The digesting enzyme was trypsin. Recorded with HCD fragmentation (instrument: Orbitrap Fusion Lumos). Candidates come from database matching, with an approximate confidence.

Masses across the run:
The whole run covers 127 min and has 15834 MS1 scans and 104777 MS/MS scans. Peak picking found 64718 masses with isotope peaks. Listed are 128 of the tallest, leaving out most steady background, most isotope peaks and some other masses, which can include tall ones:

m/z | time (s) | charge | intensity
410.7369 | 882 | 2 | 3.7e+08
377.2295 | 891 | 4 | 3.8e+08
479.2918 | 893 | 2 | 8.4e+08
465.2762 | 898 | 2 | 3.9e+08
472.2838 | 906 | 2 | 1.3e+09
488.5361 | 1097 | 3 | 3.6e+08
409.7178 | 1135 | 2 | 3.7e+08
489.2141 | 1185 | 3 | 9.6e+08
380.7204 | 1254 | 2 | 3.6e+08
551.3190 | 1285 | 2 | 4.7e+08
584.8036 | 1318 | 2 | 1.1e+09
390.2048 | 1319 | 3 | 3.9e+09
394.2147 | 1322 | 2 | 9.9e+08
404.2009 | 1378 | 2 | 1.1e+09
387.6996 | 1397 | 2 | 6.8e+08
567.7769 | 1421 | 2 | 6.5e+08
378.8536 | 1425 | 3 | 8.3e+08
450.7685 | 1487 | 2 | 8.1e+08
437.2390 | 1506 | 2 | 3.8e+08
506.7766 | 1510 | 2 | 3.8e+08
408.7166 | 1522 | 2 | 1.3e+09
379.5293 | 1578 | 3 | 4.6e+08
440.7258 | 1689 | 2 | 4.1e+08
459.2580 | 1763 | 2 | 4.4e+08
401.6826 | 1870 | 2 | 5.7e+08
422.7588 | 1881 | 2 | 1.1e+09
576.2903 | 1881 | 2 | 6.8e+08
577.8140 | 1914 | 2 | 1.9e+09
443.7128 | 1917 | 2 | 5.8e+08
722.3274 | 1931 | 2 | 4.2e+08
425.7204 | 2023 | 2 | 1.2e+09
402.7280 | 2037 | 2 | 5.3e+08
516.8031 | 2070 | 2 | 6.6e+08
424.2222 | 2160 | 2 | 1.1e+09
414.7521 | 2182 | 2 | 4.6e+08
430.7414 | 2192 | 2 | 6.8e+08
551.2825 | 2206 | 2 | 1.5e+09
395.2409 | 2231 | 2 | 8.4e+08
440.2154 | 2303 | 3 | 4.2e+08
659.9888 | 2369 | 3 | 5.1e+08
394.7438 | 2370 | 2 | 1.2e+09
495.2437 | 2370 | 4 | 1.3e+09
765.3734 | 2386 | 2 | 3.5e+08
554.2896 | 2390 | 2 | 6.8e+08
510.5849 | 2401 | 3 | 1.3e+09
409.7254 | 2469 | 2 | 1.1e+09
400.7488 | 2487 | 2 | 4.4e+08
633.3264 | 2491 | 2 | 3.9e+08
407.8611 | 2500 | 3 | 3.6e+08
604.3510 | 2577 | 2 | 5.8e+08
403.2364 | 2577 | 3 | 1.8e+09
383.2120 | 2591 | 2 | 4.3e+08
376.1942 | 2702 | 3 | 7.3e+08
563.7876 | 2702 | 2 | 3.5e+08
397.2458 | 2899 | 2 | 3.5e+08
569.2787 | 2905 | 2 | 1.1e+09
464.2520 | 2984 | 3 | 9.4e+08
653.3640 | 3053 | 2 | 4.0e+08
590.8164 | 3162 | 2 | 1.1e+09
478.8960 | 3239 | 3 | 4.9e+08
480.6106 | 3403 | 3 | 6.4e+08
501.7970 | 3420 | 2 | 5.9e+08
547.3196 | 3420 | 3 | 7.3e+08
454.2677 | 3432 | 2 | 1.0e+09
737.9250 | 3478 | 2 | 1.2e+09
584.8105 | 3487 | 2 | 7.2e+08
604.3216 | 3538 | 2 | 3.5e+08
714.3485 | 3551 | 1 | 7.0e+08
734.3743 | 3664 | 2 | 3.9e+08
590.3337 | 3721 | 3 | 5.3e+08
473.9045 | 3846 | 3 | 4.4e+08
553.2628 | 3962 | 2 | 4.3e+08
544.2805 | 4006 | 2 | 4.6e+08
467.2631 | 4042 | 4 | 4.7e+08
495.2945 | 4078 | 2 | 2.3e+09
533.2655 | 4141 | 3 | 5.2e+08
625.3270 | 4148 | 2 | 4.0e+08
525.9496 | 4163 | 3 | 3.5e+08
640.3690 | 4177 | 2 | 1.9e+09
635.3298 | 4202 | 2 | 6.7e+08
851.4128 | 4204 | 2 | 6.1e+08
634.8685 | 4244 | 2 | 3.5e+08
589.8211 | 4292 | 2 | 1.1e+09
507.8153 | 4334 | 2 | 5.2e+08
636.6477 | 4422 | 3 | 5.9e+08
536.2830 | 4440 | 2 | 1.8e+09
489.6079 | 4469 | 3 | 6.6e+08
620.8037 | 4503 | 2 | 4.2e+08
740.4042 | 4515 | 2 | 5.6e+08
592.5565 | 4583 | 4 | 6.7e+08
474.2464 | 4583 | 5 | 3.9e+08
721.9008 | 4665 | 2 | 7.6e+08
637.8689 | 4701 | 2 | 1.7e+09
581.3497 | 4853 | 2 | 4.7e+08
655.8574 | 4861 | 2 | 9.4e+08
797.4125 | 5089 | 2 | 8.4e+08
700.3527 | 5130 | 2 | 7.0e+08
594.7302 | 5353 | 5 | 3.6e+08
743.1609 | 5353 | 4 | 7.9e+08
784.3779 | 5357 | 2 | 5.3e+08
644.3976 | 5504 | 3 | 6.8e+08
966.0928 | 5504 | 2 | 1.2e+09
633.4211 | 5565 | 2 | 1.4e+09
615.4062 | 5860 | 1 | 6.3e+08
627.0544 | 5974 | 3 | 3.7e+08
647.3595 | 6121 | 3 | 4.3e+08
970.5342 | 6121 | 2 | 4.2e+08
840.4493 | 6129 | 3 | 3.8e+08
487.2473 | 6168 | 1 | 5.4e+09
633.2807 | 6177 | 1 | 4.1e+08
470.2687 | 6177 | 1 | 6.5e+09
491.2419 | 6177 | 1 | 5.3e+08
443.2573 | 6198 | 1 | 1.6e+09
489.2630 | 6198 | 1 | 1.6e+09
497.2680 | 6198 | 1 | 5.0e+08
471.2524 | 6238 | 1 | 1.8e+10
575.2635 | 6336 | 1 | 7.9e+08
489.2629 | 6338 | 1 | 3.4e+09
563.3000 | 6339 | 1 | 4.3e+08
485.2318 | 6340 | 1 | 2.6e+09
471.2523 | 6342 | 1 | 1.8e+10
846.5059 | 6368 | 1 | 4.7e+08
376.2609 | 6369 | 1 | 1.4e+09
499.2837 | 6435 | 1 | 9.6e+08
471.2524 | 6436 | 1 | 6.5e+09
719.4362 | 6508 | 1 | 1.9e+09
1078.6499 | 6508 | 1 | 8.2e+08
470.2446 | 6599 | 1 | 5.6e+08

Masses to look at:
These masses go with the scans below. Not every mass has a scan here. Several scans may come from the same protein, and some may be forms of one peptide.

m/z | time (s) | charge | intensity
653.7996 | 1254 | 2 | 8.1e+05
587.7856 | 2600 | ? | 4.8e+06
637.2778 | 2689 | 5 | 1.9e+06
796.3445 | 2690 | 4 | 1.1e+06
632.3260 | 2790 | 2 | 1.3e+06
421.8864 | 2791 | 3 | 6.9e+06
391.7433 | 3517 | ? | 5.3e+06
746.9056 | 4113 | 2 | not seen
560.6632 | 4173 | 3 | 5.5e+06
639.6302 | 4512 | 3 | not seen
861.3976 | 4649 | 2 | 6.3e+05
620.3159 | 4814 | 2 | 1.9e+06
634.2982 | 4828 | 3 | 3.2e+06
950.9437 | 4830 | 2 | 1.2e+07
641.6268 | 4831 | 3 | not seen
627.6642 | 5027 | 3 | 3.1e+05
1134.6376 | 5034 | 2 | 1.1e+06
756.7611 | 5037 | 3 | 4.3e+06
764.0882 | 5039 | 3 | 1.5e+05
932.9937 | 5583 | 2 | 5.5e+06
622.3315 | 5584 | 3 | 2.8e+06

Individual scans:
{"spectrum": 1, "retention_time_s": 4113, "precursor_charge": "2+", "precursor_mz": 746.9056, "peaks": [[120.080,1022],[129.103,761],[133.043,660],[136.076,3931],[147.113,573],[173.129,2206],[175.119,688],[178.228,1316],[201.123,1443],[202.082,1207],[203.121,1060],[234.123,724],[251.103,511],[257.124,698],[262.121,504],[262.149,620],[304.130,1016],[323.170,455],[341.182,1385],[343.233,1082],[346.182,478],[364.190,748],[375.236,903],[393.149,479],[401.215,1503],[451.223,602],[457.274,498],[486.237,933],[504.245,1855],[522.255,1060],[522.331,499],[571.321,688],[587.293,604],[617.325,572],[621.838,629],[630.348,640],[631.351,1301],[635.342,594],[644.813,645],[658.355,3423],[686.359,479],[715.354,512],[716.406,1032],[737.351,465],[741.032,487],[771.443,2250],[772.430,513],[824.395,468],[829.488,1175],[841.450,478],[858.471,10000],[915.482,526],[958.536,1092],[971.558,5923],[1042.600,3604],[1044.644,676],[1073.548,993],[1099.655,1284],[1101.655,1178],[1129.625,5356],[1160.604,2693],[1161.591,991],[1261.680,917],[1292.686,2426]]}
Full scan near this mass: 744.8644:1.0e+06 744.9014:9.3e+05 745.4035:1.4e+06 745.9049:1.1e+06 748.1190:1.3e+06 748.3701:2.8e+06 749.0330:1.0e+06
Sequence: SLYSAISLSNNPVK
Estimated probability: 99%
What each peak is: {"129.103": "y1-H2O", "136.076": "imm(Y)", "147.113": "y1", "173.129": "a2", "201.123": "b2", "202.082": "SN internal", "251.103": "YS internal", "343.233": "y3", "346.182": "b3-H2O", "364.190": "b3", "451.223": "b4", "457.274": "y4", "504.245": "b5-H2O", "522.255": "b5", "571.321": "y5", "617.325": "b6-H2O", "635.342": "b6", "658.355": "y6", "771.443": "y7", "841.450": "y8-NH3", "858.471": "y8", "971.558": "y9", "1042.600": "y10", "1129.625": "y11", "1292.686": "y12"}

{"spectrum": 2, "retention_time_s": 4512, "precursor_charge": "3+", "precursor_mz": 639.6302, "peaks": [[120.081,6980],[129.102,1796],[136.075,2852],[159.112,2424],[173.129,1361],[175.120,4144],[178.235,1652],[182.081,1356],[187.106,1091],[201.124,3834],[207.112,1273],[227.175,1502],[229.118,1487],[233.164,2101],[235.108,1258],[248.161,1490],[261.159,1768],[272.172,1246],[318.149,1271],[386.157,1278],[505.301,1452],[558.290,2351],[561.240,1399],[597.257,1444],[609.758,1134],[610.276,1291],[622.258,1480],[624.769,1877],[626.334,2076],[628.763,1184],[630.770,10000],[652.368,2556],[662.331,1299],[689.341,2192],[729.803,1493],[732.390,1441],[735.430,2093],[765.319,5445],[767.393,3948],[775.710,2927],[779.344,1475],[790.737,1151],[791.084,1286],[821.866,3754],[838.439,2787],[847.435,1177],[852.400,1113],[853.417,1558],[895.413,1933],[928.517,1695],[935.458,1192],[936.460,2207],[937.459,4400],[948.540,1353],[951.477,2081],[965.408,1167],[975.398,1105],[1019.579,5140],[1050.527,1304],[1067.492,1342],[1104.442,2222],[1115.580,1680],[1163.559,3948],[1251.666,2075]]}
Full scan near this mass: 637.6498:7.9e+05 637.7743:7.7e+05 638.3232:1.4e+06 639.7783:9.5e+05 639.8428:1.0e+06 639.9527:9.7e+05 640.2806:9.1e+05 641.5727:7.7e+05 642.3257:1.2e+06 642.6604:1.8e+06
Sequence: M[Oxidation]GIQDAFADNADFSGLTK
Estimated probability: 99%
What each peak is: {"120.081": "imm(F)", "129.102": "y1-H2O", "201.124": "y4-NH3 2+", "248.161": "y2", "318.149": "b3", "505.301": "y5", "561.240": "b5", "652.368": "y6", "767.393": "y7", "779.344": "b7", "838.439": "y8", "935.458": "y9-NH3", "965.408": "b9"}

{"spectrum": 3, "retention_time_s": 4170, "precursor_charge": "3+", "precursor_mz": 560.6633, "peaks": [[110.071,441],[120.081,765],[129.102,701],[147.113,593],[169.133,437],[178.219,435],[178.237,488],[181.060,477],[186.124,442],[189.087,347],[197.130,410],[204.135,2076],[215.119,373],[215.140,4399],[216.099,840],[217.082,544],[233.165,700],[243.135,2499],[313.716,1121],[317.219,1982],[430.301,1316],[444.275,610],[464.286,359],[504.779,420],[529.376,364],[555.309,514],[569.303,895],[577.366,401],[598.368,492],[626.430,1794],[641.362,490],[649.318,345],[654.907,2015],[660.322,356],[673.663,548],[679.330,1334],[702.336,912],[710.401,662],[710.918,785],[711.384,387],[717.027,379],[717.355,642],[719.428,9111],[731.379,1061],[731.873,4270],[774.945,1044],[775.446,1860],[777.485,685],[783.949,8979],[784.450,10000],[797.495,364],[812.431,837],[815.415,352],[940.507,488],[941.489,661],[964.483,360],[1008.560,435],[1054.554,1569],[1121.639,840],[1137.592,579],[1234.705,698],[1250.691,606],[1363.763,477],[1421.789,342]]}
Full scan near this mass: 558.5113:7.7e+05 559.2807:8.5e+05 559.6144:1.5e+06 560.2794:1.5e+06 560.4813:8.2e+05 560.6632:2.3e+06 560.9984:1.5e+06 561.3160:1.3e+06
Sequence: IEEIRLEGNPVILGK
Estimated probability: 99%
What each peak is: {"129.102": "y1-H2O", "147.113": "y1", "169.133": "PV-CO internal", "186.124": "y2-H2O", "197.130": "PV internal", "204.135": "y2", "215.140": "a2", "243.135": "b2", "313.716": "y6 2+", "317.219": "y3", "430.301": "y4", "529.376": "y5", "598.368": "y11 2+", "626.430": "y6", "641.362": "b5", "654.907": "y12 2+", "710.918": "y13-NH3 2+", "719.428": "y13 2+", "774.945": "y14-H2O 2+", "775.446": "y14-NH3 2+", "783.949": "y14 2+", "784.450": "y14 2+ M+1", "797.495": "y8", "940.507": "b8", "1054.554": "b9", "1250.691": "b11", "1363.763": "b12"}

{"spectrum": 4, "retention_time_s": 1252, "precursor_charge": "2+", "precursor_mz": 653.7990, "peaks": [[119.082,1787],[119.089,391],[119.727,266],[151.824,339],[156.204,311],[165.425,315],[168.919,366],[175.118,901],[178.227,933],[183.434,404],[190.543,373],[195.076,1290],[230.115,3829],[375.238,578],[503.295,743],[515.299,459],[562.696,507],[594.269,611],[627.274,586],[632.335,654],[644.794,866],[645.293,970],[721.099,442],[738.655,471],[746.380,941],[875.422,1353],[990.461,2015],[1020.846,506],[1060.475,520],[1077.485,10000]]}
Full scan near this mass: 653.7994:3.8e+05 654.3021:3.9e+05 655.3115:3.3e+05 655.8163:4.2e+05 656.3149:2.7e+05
Sequence: TQSDENEQSLR
Estimated probability: 99%
What each peak is: {"175.118": "y1", "230.115": "b2", "375.238": "y3", "503.295": "y4", "594.269": "y10-H2O 2+", "632.335": "y5", "644.794": "prec-H2O 2+", "645.293": "prec-NH3 2+", "746.380": "y6", "875.422": "y7", "990.461": "y8", "1077.485": "y9"}

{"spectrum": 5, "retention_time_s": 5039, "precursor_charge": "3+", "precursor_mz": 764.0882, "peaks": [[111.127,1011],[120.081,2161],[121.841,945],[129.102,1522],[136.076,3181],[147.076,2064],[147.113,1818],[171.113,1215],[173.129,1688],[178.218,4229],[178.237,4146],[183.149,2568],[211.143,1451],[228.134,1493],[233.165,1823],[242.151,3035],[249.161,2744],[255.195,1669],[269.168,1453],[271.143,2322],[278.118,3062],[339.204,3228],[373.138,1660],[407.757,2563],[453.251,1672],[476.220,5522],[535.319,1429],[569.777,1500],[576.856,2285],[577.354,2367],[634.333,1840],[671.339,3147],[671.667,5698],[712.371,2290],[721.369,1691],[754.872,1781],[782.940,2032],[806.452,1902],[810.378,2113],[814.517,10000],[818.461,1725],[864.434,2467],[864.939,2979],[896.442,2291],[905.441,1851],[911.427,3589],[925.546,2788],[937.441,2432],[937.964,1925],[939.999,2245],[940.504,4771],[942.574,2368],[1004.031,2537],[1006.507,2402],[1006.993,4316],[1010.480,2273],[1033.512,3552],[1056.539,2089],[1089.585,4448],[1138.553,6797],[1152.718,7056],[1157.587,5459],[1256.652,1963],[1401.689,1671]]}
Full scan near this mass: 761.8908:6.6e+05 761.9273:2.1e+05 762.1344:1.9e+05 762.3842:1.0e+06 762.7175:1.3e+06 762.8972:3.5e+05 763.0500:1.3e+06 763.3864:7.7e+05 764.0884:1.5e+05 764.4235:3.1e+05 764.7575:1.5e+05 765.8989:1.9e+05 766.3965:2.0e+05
Sequence: unassigned

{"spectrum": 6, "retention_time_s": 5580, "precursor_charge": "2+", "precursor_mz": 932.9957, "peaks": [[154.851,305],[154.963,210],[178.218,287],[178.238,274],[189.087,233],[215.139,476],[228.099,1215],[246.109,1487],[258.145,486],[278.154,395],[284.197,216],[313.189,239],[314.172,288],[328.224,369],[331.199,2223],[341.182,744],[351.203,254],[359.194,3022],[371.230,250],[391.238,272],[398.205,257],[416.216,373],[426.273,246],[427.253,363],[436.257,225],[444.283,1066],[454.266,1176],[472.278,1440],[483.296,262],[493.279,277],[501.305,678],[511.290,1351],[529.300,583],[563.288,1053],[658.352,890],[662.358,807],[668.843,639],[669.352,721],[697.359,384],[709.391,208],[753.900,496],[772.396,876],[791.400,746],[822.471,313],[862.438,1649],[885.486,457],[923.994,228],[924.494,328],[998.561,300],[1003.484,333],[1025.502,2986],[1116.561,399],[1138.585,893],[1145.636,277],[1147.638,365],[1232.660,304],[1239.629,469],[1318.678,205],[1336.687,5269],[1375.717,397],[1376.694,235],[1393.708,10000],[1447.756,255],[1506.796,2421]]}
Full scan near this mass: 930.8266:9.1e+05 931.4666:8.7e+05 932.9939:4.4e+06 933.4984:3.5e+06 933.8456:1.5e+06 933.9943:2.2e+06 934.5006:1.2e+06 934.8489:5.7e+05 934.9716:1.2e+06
Sequence: TSGLLGPTLYAEVGDIMK
Estimated probability: 99%
What each peak is: {"189.087": "b2", "228.099": "b3-H2O", "246.109": "b3", "258.145": "SGL internal", "278.154": "y2", "284.197": "GLL internal", "331.199": "a4", "341.182": "b4-H2O", "359.194": "b4", "371.230": "SGLL internal", "391.238": "y3", "444.283": "a5", "454.266": "b5-H2O", "472.278": "b5", "501.305": "a6", "511.290": "b6-H2O", "529.300": "b6", "563.288": "y5", "662.358": "y6", "668.843": "y12 2+", "697.359": "y13 2+", "709.391": "b8-H2O", "753.900": "y14 2+", "791.400": "y7", "822.471": "b9-H2O", "862.438": "y8", "923.994": "prec-H2O 2+", "924.494": "prec-H2O 2+ M+1", "1025.502": "y9", "1138.585": "y10", "1239.629": "y11", "1318.678": "y12-H2O", "1336.687": "y12", "1376.694": "y13-NH3", "1393.708": "y13", "1506.796": "y14"}
Probably mixed in: TLLVQAGGQIEQISQSFLLNPQGQTK (3+), giving b2 215.139, b3 328.224, y6 658.352, y7 772.396, y8 885.486, y9 998.561, y10 1145.636, y11 1232.660, y13 1447.756

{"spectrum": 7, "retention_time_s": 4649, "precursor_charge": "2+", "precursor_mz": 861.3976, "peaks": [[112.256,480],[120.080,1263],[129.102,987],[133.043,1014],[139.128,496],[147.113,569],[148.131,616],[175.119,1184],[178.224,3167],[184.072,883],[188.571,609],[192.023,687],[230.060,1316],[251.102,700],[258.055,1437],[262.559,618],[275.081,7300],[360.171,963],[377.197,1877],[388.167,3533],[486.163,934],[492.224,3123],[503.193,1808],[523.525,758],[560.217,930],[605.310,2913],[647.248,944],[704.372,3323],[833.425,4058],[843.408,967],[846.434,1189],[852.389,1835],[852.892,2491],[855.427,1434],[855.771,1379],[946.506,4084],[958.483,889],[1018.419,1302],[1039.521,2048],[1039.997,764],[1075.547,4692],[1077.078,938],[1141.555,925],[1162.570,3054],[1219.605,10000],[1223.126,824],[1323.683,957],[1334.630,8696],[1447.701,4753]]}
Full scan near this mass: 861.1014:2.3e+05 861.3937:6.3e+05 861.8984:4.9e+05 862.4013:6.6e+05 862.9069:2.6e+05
Sequence: C[Carbamidomethyl]NLDGSELEVIDAMR
Estimated probability: 99%
What each peak is: {"133.043": "a1", "175.119": "y1", "258.055": "b2-NH3", "275.081": "b2", "360.171": "a3", "377.197": "y3", "388.167": "b3", "486.163": "b4-NH3", "492.224": "y4", "503.193": "b4", "560.217": "b5", "605.310": "y5", "647.248": "b6", "704.372": "y6", "833.425": "y7", "852.389": "prec-H2O 2+", "852.892": "prec-NH3 2+", "946.506": "y8", "1018.419": "b9", "1075.547": "y9", "1219.605": "y11", "1334.630": "y12"}

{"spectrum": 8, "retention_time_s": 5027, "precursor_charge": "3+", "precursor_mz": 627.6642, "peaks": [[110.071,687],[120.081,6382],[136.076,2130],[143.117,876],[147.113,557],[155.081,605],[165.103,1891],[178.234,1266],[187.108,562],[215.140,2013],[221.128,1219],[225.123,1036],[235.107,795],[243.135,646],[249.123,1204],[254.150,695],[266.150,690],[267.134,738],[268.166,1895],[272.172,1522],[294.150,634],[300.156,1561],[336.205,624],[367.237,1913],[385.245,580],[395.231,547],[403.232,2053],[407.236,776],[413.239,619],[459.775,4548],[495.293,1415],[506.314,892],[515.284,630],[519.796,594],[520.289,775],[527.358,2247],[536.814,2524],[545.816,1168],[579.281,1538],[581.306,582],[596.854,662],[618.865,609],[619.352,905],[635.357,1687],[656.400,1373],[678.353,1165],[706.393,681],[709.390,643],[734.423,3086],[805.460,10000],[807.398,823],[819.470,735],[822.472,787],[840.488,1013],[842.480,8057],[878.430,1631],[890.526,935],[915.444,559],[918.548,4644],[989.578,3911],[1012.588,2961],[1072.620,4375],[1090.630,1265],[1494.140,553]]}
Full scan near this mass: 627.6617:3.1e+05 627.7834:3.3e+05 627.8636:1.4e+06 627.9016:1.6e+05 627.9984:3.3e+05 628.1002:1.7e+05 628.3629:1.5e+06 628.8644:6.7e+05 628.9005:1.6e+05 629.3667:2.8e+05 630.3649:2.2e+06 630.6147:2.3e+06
Against scan 6, the neutral mass is about 15.99 Da heavier. Shifted by that mass: scan 6's y2 to 294.150, y3 to 407.236, y5 to 579.281, y6 to 678.353, y7 to 807.398.
Sequence: TSGLLGPTLYAEVGDIM[Oxidation]K
Estimated probability: 90%
What each peak is: {"136.076": "imm(Y)", "147.113": "y1", "294.150": "y2", "407.236": "y3", "515.284": "y5-CH4SO", "579.281": "y5", "678.353": "y6", "709.390": "b8-H2O", "807.398": "y7", "822.472": "b9-H2O", "840.488": "b9", "878.430": "y8"}
Probably mixed in: ELGIWEPLAVK (2+), giving b2 243.135, b3 300.156, b4 413.239, y5 527.358, y6 656.400, y7 842.480, y9 1012.588

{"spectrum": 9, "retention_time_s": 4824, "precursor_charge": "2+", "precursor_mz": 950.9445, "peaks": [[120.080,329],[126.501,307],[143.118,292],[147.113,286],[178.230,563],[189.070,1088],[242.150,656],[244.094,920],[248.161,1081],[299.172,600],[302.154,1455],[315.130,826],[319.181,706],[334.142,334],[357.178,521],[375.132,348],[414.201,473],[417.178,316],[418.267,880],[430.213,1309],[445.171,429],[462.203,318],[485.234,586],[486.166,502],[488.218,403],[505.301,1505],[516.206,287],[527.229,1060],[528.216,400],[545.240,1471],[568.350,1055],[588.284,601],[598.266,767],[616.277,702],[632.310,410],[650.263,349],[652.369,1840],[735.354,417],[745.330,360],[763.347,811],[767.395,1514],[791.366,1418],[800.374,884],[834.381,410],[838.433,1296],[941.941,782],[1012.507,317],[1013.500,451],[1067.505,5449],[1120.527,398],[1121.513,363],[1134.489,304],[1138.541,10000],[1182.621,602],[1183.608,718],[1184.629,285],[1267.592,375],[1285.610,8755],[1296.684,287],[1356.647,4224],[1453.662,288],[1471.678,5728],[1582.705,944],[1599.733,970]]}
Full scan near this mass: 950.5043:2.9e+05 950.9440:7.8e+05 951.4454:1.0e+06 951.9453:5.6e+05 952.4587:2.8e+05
Relative to scan 2, the neutral mass is about 15.99 Da lighter. Recurring here: that scan's y2, y5, y6, y7 and y8. Moved by the same mass: that scan's b3 to 302.154, b5 to 545.240, b7 to 763.347.
Sequence: MGIQDAFADNADFSGLTK
Estimated probability: 99%
What each peak is: {"120.080": "imm(F)", "147.113": "y1", "189.070": "b2", "242.150": "IQ internal", "244.094": "QD internal", "248.161": "y2", "299.172": "GIQ internal", "302.154": "b3", "315.130": "QDA internal", "334.142": "DAF internal", "357.178": "IQD internal", "414.201": "GIQD internal", "418.267": "y4", "430.213": "b4", "462.203": "QDAF internal", "505.301": "y5", "527.229": "b5-H2O", "528.216": "b5-NH3", "545.240": "b5", "588.284": "a6", "598.266": "b6-H2O", "616.277": "b6", "652.369": "y6", "735.354": "a7", "745.330": "b7-H2O", "763.347": "b7", "767.395": "y7", "791.366": "y15-H2O 2+", "800.374": "y15 2+", "834.381": "b8", "838.433": "y8", "941.941": "prec-H2O 2+", "1067.505": "y10", "1120.527": "y11-H2O", "1121.513": "y11-NH3", "1134.489": "b11", "1138.541": "y11", "1267.592": "y12-H2O", "1285.610": "y12", "1356.647": "y13", "1453.662": "y14-H2O", "1471.678": "y14", "1582.705": "y15-NH3", "1599.733": "y15"}

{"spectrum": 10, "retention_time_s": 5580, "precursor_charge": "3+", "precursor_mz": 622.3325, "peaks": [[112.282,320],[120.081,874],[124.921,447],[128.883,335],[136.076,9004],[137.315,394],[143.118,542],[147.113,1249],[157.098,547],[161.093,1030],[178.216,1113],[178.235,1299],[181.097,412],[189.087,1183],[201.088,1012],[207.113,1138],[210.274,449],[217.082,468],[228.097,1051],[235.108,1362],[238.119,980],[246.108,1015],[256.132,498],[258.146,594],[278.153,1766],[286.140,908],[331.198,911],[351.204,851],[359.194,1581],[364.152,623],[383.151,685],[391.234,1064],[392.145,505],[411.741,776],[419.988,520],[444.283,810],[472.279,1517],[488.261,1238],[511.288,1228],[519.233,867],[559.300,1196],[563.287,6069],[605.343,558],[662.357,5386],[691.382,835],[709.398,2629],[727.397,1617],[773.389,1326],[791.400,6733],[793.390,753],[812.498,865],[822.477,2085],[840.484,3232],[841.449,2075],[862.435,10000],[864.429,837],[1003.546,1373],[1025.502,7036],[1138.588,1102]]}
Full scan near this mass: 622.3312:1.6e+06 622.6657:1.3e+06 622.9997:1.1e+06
Same neutral mass as scan 6, at another charge and at about the same time. Shared peaks include scan 6's y2, y3, y5, y6, y7, y8, y9 and y10.
Sequence: TSGLLGPTLYAEVGDIMK
Estimated probability: 99%
What each peak is: {"136.076": "imm(Y)", "147.113": "y1", "157.098": "VG internal", "161.093": "a2", "189.087": "b2", "201.088": "AE internal", "207.113": "YA-CO internal", "228.097": "b3-H2O", "235.108": "YA internal", "238.119": "GPT-H2O internal", "246.108": "b3", "256.132": "GPT internal", "258.146": "SGL internal", "278.153": "y2", "286.140": "EVG internal", "331.198": "a4", "359.194": "b4", "364.152": "YAE internal", "391.234": "y3", "444.283": "a5", "472.279": "b5", "488.261": "y4-H2O", "511.288": "b6-H2O", "563.287": "y5", "662.357": "y6", "709.398": "b8-H2O", "727.397": "b8", "773.389": "y7-H2O", "791.400": "y7", "822.477": "b9-H2O", "840.484": "b9", "862.435": "y8", "1003.546": "b10", "1025.502": "y9", "1138.588": "y10"}

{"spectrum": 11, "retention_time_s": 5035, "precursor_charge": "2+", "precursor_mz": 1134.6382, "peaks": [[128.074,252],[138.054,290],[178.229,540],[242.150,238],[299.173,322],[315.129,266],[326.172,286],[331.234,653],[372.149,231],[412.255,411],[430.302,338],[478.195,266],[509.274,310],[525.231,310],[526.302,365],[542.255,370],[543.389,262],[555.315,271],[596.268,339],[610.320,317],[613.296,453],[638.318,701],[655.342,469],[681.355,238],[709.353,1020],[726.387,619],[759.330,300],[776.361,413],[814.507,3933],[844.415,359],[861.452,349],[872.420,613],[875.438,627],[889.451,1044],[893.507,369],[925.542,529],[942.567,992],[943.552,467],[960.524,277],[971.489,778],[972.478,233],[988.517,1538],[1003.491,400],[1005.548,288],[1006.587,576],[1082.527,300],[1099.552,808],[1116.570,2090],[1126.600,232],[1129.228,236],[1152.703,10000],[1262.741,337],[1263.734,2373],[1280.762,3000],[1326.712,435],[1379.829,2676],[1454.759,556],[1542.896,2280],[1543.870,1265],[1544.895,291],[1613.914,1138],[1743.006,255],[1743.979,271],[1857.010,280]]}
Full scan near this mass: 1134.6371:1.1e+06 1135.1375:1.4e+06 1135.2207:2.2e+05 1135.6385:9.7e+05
Sequence: IGLQNEAYVQPIQPSSLVALK
Estimated probability: 99%
What each peak is: {"242.150": "LQ internal", "299.173": "GLQ internal", "315.129": "NEA internal", "331.234": "y3", "412.255": "b4", "430.302": "y4", "478.195": "NEAY internal", "509.274": "b5-NH3", "526.302": "b5", "543.389": "y5", "555.315": "PSSLVA internal", "610.320": "PIQPSS internal", "638.318": "b6-NH3", "655.342": "b6", "709.353": "b7-NH3", "726.387": "b7", "814.507": "y8", "861.452": "a8", "872.420": "b8-NH3", "889.451": "b8", "925.542": "y9-NH3", "942.567": "y9", "960.524": "a9", "971.489": "b9-NH3", "988.517": "b9", "1099.552": "b10-NH3", "1116.570": "b10", "1152.703": "y11", "1262.741": "y12-H2O", "1263.734": "y12-NH3", "1280.762": "y12", "1326.712": "b12", "1379.829": "y13", "1454.759": "b13", "1542.896": "y14", "1613.914": "y15", "1857.010": "y17"}

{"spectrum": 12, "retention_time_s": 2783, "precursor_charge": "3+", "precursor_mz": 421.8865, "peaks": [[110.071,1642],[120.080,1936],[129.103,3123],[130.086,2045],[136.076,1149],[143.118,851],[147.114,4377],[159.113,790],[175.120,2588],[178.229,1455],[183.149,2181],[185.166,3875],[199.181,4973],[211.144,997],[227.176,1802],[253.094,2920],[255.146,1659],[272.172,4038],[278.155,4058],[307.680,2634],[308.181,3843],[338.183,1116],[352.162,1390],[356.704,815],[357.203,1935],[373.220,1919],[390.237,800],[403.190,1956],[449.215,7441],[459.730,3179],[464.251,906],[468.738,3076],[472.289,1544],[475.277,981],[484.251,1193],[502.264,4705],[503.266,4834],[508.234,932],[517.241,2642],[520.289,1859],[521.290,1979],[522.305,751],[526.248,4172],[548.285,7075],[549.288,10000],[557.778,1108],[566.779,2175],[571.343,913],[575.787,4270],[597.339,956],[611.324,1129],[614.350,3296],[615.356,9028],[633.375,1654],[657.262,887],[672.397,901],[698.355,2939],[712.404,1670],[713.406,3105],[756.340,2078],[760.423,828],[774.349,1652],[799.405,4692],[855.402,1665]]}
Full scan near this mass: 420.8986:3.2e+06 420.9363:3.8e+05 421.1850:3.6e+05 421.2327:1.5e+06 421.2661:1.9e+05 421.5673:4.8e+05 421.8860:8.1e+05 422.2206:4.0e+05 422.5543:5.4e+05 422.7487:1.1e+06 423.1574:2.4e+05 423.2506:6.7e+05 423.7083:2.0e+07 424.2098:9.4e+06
Sequence: IVDHTSFSVMK
Estimated probability: 99%
What each peak is: {"110.071": "imm(H)", "120.080": "imm(F)", "129.103": "y1-H2O", "130.086": "y1-NH3", "147.114": "y1", "185.166": "a2", "278.155": "y2", "352.162": "VDH internal", "459.730": "y8-H2O 2+", "464.251": "y4", "468.738": "y8 2+", "517.241": "y9-H2O 2+", "526.248": "y9 2+", "548.285": "b5-H2O", "566.779": "y10-H2O 2+", "575.787": "y10 2+", "611.324": "y5", "698.355": "y6", "799.405": "y7"}
Probably mixed in: RYEVPLETPR (3+), giving y1 175.120, y2 272.172, y3 373.220, b3 449.215, y4 502.264, y6 712.404

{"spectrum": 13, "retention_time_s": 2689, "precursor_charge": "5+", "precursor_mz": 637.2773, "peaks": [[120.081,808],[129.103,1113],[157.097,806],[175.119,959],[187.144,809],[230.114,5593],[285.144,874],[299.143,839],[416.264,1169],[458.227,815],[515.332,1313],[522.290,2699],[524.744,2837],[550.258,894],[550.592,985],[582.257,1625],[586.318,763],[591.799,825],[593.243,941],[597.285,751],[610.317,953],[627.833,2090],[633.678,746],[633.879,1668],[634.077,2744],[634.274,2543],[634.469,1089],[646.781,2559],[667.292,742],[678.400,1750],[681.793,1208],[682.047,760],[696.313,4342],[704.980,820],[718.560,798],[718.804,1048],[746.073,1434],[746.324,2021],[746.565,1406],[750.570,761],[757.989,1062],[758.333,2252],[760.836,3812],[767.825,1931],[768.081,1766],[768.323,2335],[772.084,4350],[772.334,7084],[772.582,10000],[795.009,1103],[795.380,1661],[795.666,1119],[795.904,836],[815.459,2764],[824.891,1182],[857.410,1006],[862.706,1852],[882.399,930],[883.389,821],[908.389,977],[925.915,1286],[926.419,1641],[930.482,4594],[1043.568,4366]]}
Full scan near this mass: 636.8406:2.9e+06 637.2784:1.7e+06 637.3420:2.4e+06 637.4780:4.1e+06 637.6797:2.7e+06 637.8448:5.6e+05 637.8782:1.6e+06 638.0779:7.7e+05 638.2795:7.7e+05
Sequence: PSQFHGEQC[Carbamidomethyl]NFSDKEVEDC[Carbamidomethyl]VSNRPC[Carbamidomethyl]R
Estimated probability: 99%
What each peak is: {"120.081": "imm(F)", "157.097": "a2", "175.119": "y1", "299.143": "b5 2+", "524.744": "y8 2+", "550.258": "y13 3+", "550.592": "y13 3+ M+1", "582.257": "y9 2+", "593.243": "b10 2+", "597.285": "b5", "633.678": "prec-H2O 5+", "633.879": "prec-NH3 5+", "634.077": "prec-NH3 5+ M+1", "634.274": "prec-NH3 5+ M+2", "634.469": "prec-NH3 5+ M+3", "646.781": "y10 2+", "696.313": "y11 2+", "757.989": "y18 3+", "760.836": "y12 2+", "824.891": "y13 2+", "862.706": "y21 3+", "882.399": "y14 2+", "908.389": "y22 3+", "925.915": "y15 2+", "926.419": "y15 2+ M+1"}

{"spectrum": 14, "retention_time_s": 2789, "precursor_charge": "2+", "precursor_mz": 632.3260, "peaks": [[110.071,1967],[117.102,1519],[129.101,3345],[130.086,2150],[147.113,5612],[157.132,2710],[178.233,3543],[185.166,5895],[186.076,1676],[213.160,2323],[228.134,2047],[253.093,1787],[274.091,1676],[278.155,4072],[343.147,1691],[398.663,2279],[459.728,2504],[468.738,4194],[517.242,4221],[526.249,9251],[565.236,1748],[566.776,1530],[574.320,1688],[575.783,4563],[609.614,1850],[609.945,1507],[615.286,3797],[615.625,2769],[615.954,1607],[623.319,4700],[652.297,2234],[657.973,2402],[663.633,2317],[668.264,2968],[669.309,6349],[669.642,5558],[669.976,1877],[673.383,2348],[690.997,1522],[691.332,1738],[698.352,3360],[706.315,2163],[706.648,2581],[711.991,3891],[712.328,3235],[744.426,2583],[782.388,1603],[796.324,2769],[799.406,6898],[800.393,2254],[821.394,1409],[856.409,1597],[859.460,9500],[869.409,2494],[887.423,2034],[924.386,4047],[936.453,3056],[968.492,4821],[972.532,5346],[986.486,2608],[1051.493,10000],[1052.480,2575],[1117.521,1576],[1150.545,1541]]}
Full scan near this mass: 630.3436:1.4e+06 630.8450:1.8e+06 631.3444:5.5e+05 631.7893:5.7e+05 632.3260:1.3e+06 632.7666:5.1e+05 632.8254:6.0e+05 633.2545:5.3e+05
Same neutral mass as scan 12, in a different charge state and at about the same time. Shared peaks include that scan's y1, y2, y6, y7, y8 2+, y9 2+ and y10 2+.
Sequence: IVDHTSFSVMK
Estimated probability: 99%
What each peak is: {"110.071": "imm(H)", "129.101": "y1-H2O", "130.086": "y1-NH3", "147.113": "y1", "185.166": "a2", "213.160": "b2", "253.093": "DH internal", "278.155": "y2", "459.728": "y8-H2O 2+", "468.738": "y8 2+", "517.242": "y9-H2O 2+", "526.249": "y9 2+", "566.776": "y10-H2O 2+", "575.783": "y10 2+", "623.319": "prec-H2O 2+", "698.352": "y6", "782.388": "b7-H2O", "799.406": "y7", "800.393": "b7", "869.409": "b8-H2O", "887.423": "b8", "936.453": "y8", "968.492": "b9-H2O", "986.486": "b9", "1051.493": "y9", "1117.521": "b10", "1150.545": "y10"}

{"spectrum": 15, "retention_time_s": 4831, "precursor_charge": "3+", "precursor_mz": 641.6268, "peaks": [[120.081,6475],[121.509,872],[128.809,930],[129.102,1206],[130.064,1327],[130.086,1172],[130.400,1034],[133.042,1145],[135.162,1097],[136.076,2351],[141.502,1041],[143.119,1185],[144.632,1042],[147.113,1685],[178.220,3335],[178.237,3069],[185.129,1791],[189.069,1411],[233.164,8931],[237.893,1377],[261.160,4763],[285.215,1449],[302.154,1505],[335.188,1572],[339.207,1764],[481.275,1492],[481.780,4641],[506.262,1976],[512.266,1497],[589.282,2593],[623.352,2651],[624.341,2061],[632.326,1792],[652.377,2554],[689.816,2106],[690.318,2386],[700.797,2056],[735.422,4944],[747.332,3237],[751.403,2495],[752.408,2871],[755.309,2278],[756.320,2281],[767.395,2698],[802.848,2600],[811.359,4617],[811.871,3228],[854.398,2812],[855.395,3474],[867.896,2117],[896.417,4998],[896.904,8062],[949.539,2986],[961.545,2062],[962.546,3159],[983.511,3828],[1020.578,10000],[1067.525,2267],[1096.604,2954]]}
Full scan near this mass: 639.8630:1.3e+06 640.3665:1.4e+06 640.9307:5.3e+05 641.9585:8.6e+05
Sequence: MGIQDAFADNADFSGLTK, carrying a sodium ion in place of a proton (+21.982 Da) at an undetermined site
Estimated probability: 40%
What each peak is: {"120.081": "imm(F)", "129.102": "y1-H2O", "130.086": "y1-NH3", "147.113": "y1", "189.069": "b2", "302.154": "b3", "652.377": "y6", "689.816": "y13 2+", "690.318": "y13 2+ M+1", "747.332": "y14 2+", "767.395": "y7", "802.848": "y15-NH3 2+", "811.359": "y15 2+", "867.896": "y16 2+", "896.417": "y17 2+"}

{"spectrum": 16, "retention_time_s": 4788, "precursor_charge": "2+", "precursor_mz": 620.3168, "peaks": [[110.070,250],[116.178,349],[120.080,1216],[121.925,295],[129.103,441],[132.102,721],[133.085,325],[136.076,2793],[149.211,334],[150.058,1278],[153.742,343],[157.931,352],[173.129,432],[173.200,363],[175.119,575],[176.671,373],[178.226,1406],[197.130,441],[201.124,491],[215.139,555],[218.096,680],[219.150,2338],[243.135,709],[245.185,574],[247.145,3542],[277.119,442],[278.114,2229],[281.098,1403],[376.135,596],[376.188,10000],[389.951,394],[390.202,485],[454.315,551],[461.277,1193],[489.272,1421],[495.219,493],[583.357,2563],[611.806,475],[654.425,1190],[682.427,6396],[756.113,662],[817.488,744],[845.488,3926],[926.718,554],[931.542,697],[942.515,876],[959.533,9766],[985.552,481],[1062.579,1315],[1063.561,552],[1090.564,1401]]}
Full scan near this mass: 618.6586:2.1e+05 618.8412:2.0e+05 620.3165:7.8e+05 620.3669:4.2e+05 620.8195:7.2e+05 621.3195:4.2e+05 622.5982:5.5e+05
Sequence: RALLEVYNMM
Estimated probability: 99%
What each peak is: {"136.076": "imm(Y)", "150.058": "y1", "215.139": "LE-CO internal", "243.135": "LE internal", "278.114": "YN internal", "281.098": "y2", "454.315": "b4", "583.357": "b5", "611.806": "prec-NH3 2+", "682.427": "b6", "845.488": "b7", "931.542": "a8", "942.515": "b8-NH3", "959.533": "b8", "1062.579": "a9", "1090.564": "b9"}

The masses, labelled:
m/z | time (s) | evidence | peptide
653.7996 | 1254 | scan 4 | TQSDENEQSLR
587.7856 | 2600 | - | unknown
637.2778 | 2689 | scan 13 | PSQFHGEQC[Carbamidomethyl]NFSDKEVEDC[Carbamidomethyl]VSNRPC[Carbamidomethyl]R
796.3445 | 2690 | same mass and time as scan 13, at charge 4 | PSQFHGEQC[Carbamidomethyl]NFSDKEVEDC[Carbamidomethyl]VSNRPC[Carbamidomethyl]R
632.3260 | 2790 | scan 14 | IVDHTSFSVMK
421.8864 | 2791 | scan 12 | IVDHTSFSVMK
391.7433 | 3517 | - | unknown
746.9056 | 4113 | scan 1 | SLYSAISLSNNPVK
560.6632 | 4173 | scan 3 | IEEIRLEGNPVILGK
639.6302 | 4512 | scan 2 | M[Oxidation]GIQDAFADNADFSGLTK
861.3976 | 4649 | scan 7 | C[Carbamidomethyl]NLDGSELEVIDAMR
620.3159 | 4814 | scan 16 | RALLEVYNMM
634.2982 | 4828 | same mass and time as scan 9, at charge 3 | MGIQDAFADNADFSGLTK
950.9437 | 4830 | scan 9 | MGIQDAFADNADFSGLTK
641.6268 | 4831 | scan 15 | MGIQDAFADNADFSGLTK + a sodium ion in place of a proton (+21.982 Da) (site open) (only a guess)
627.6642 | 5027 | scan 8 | TSGLLGPTLYAEVGDIM[Oxidation]K
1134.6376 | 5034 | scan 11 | IGLQNEAYVQPIQPSSLVALK
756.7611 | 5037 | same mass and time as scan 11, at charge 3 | IGLQNEAYVQPIQPSSLVALK
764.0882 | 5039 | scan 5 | unknown
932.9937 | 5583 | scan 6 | TSGLLGPTLYAEVGDIMK
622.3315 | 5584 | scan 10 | TSGLLGPTLYAEVGDIMK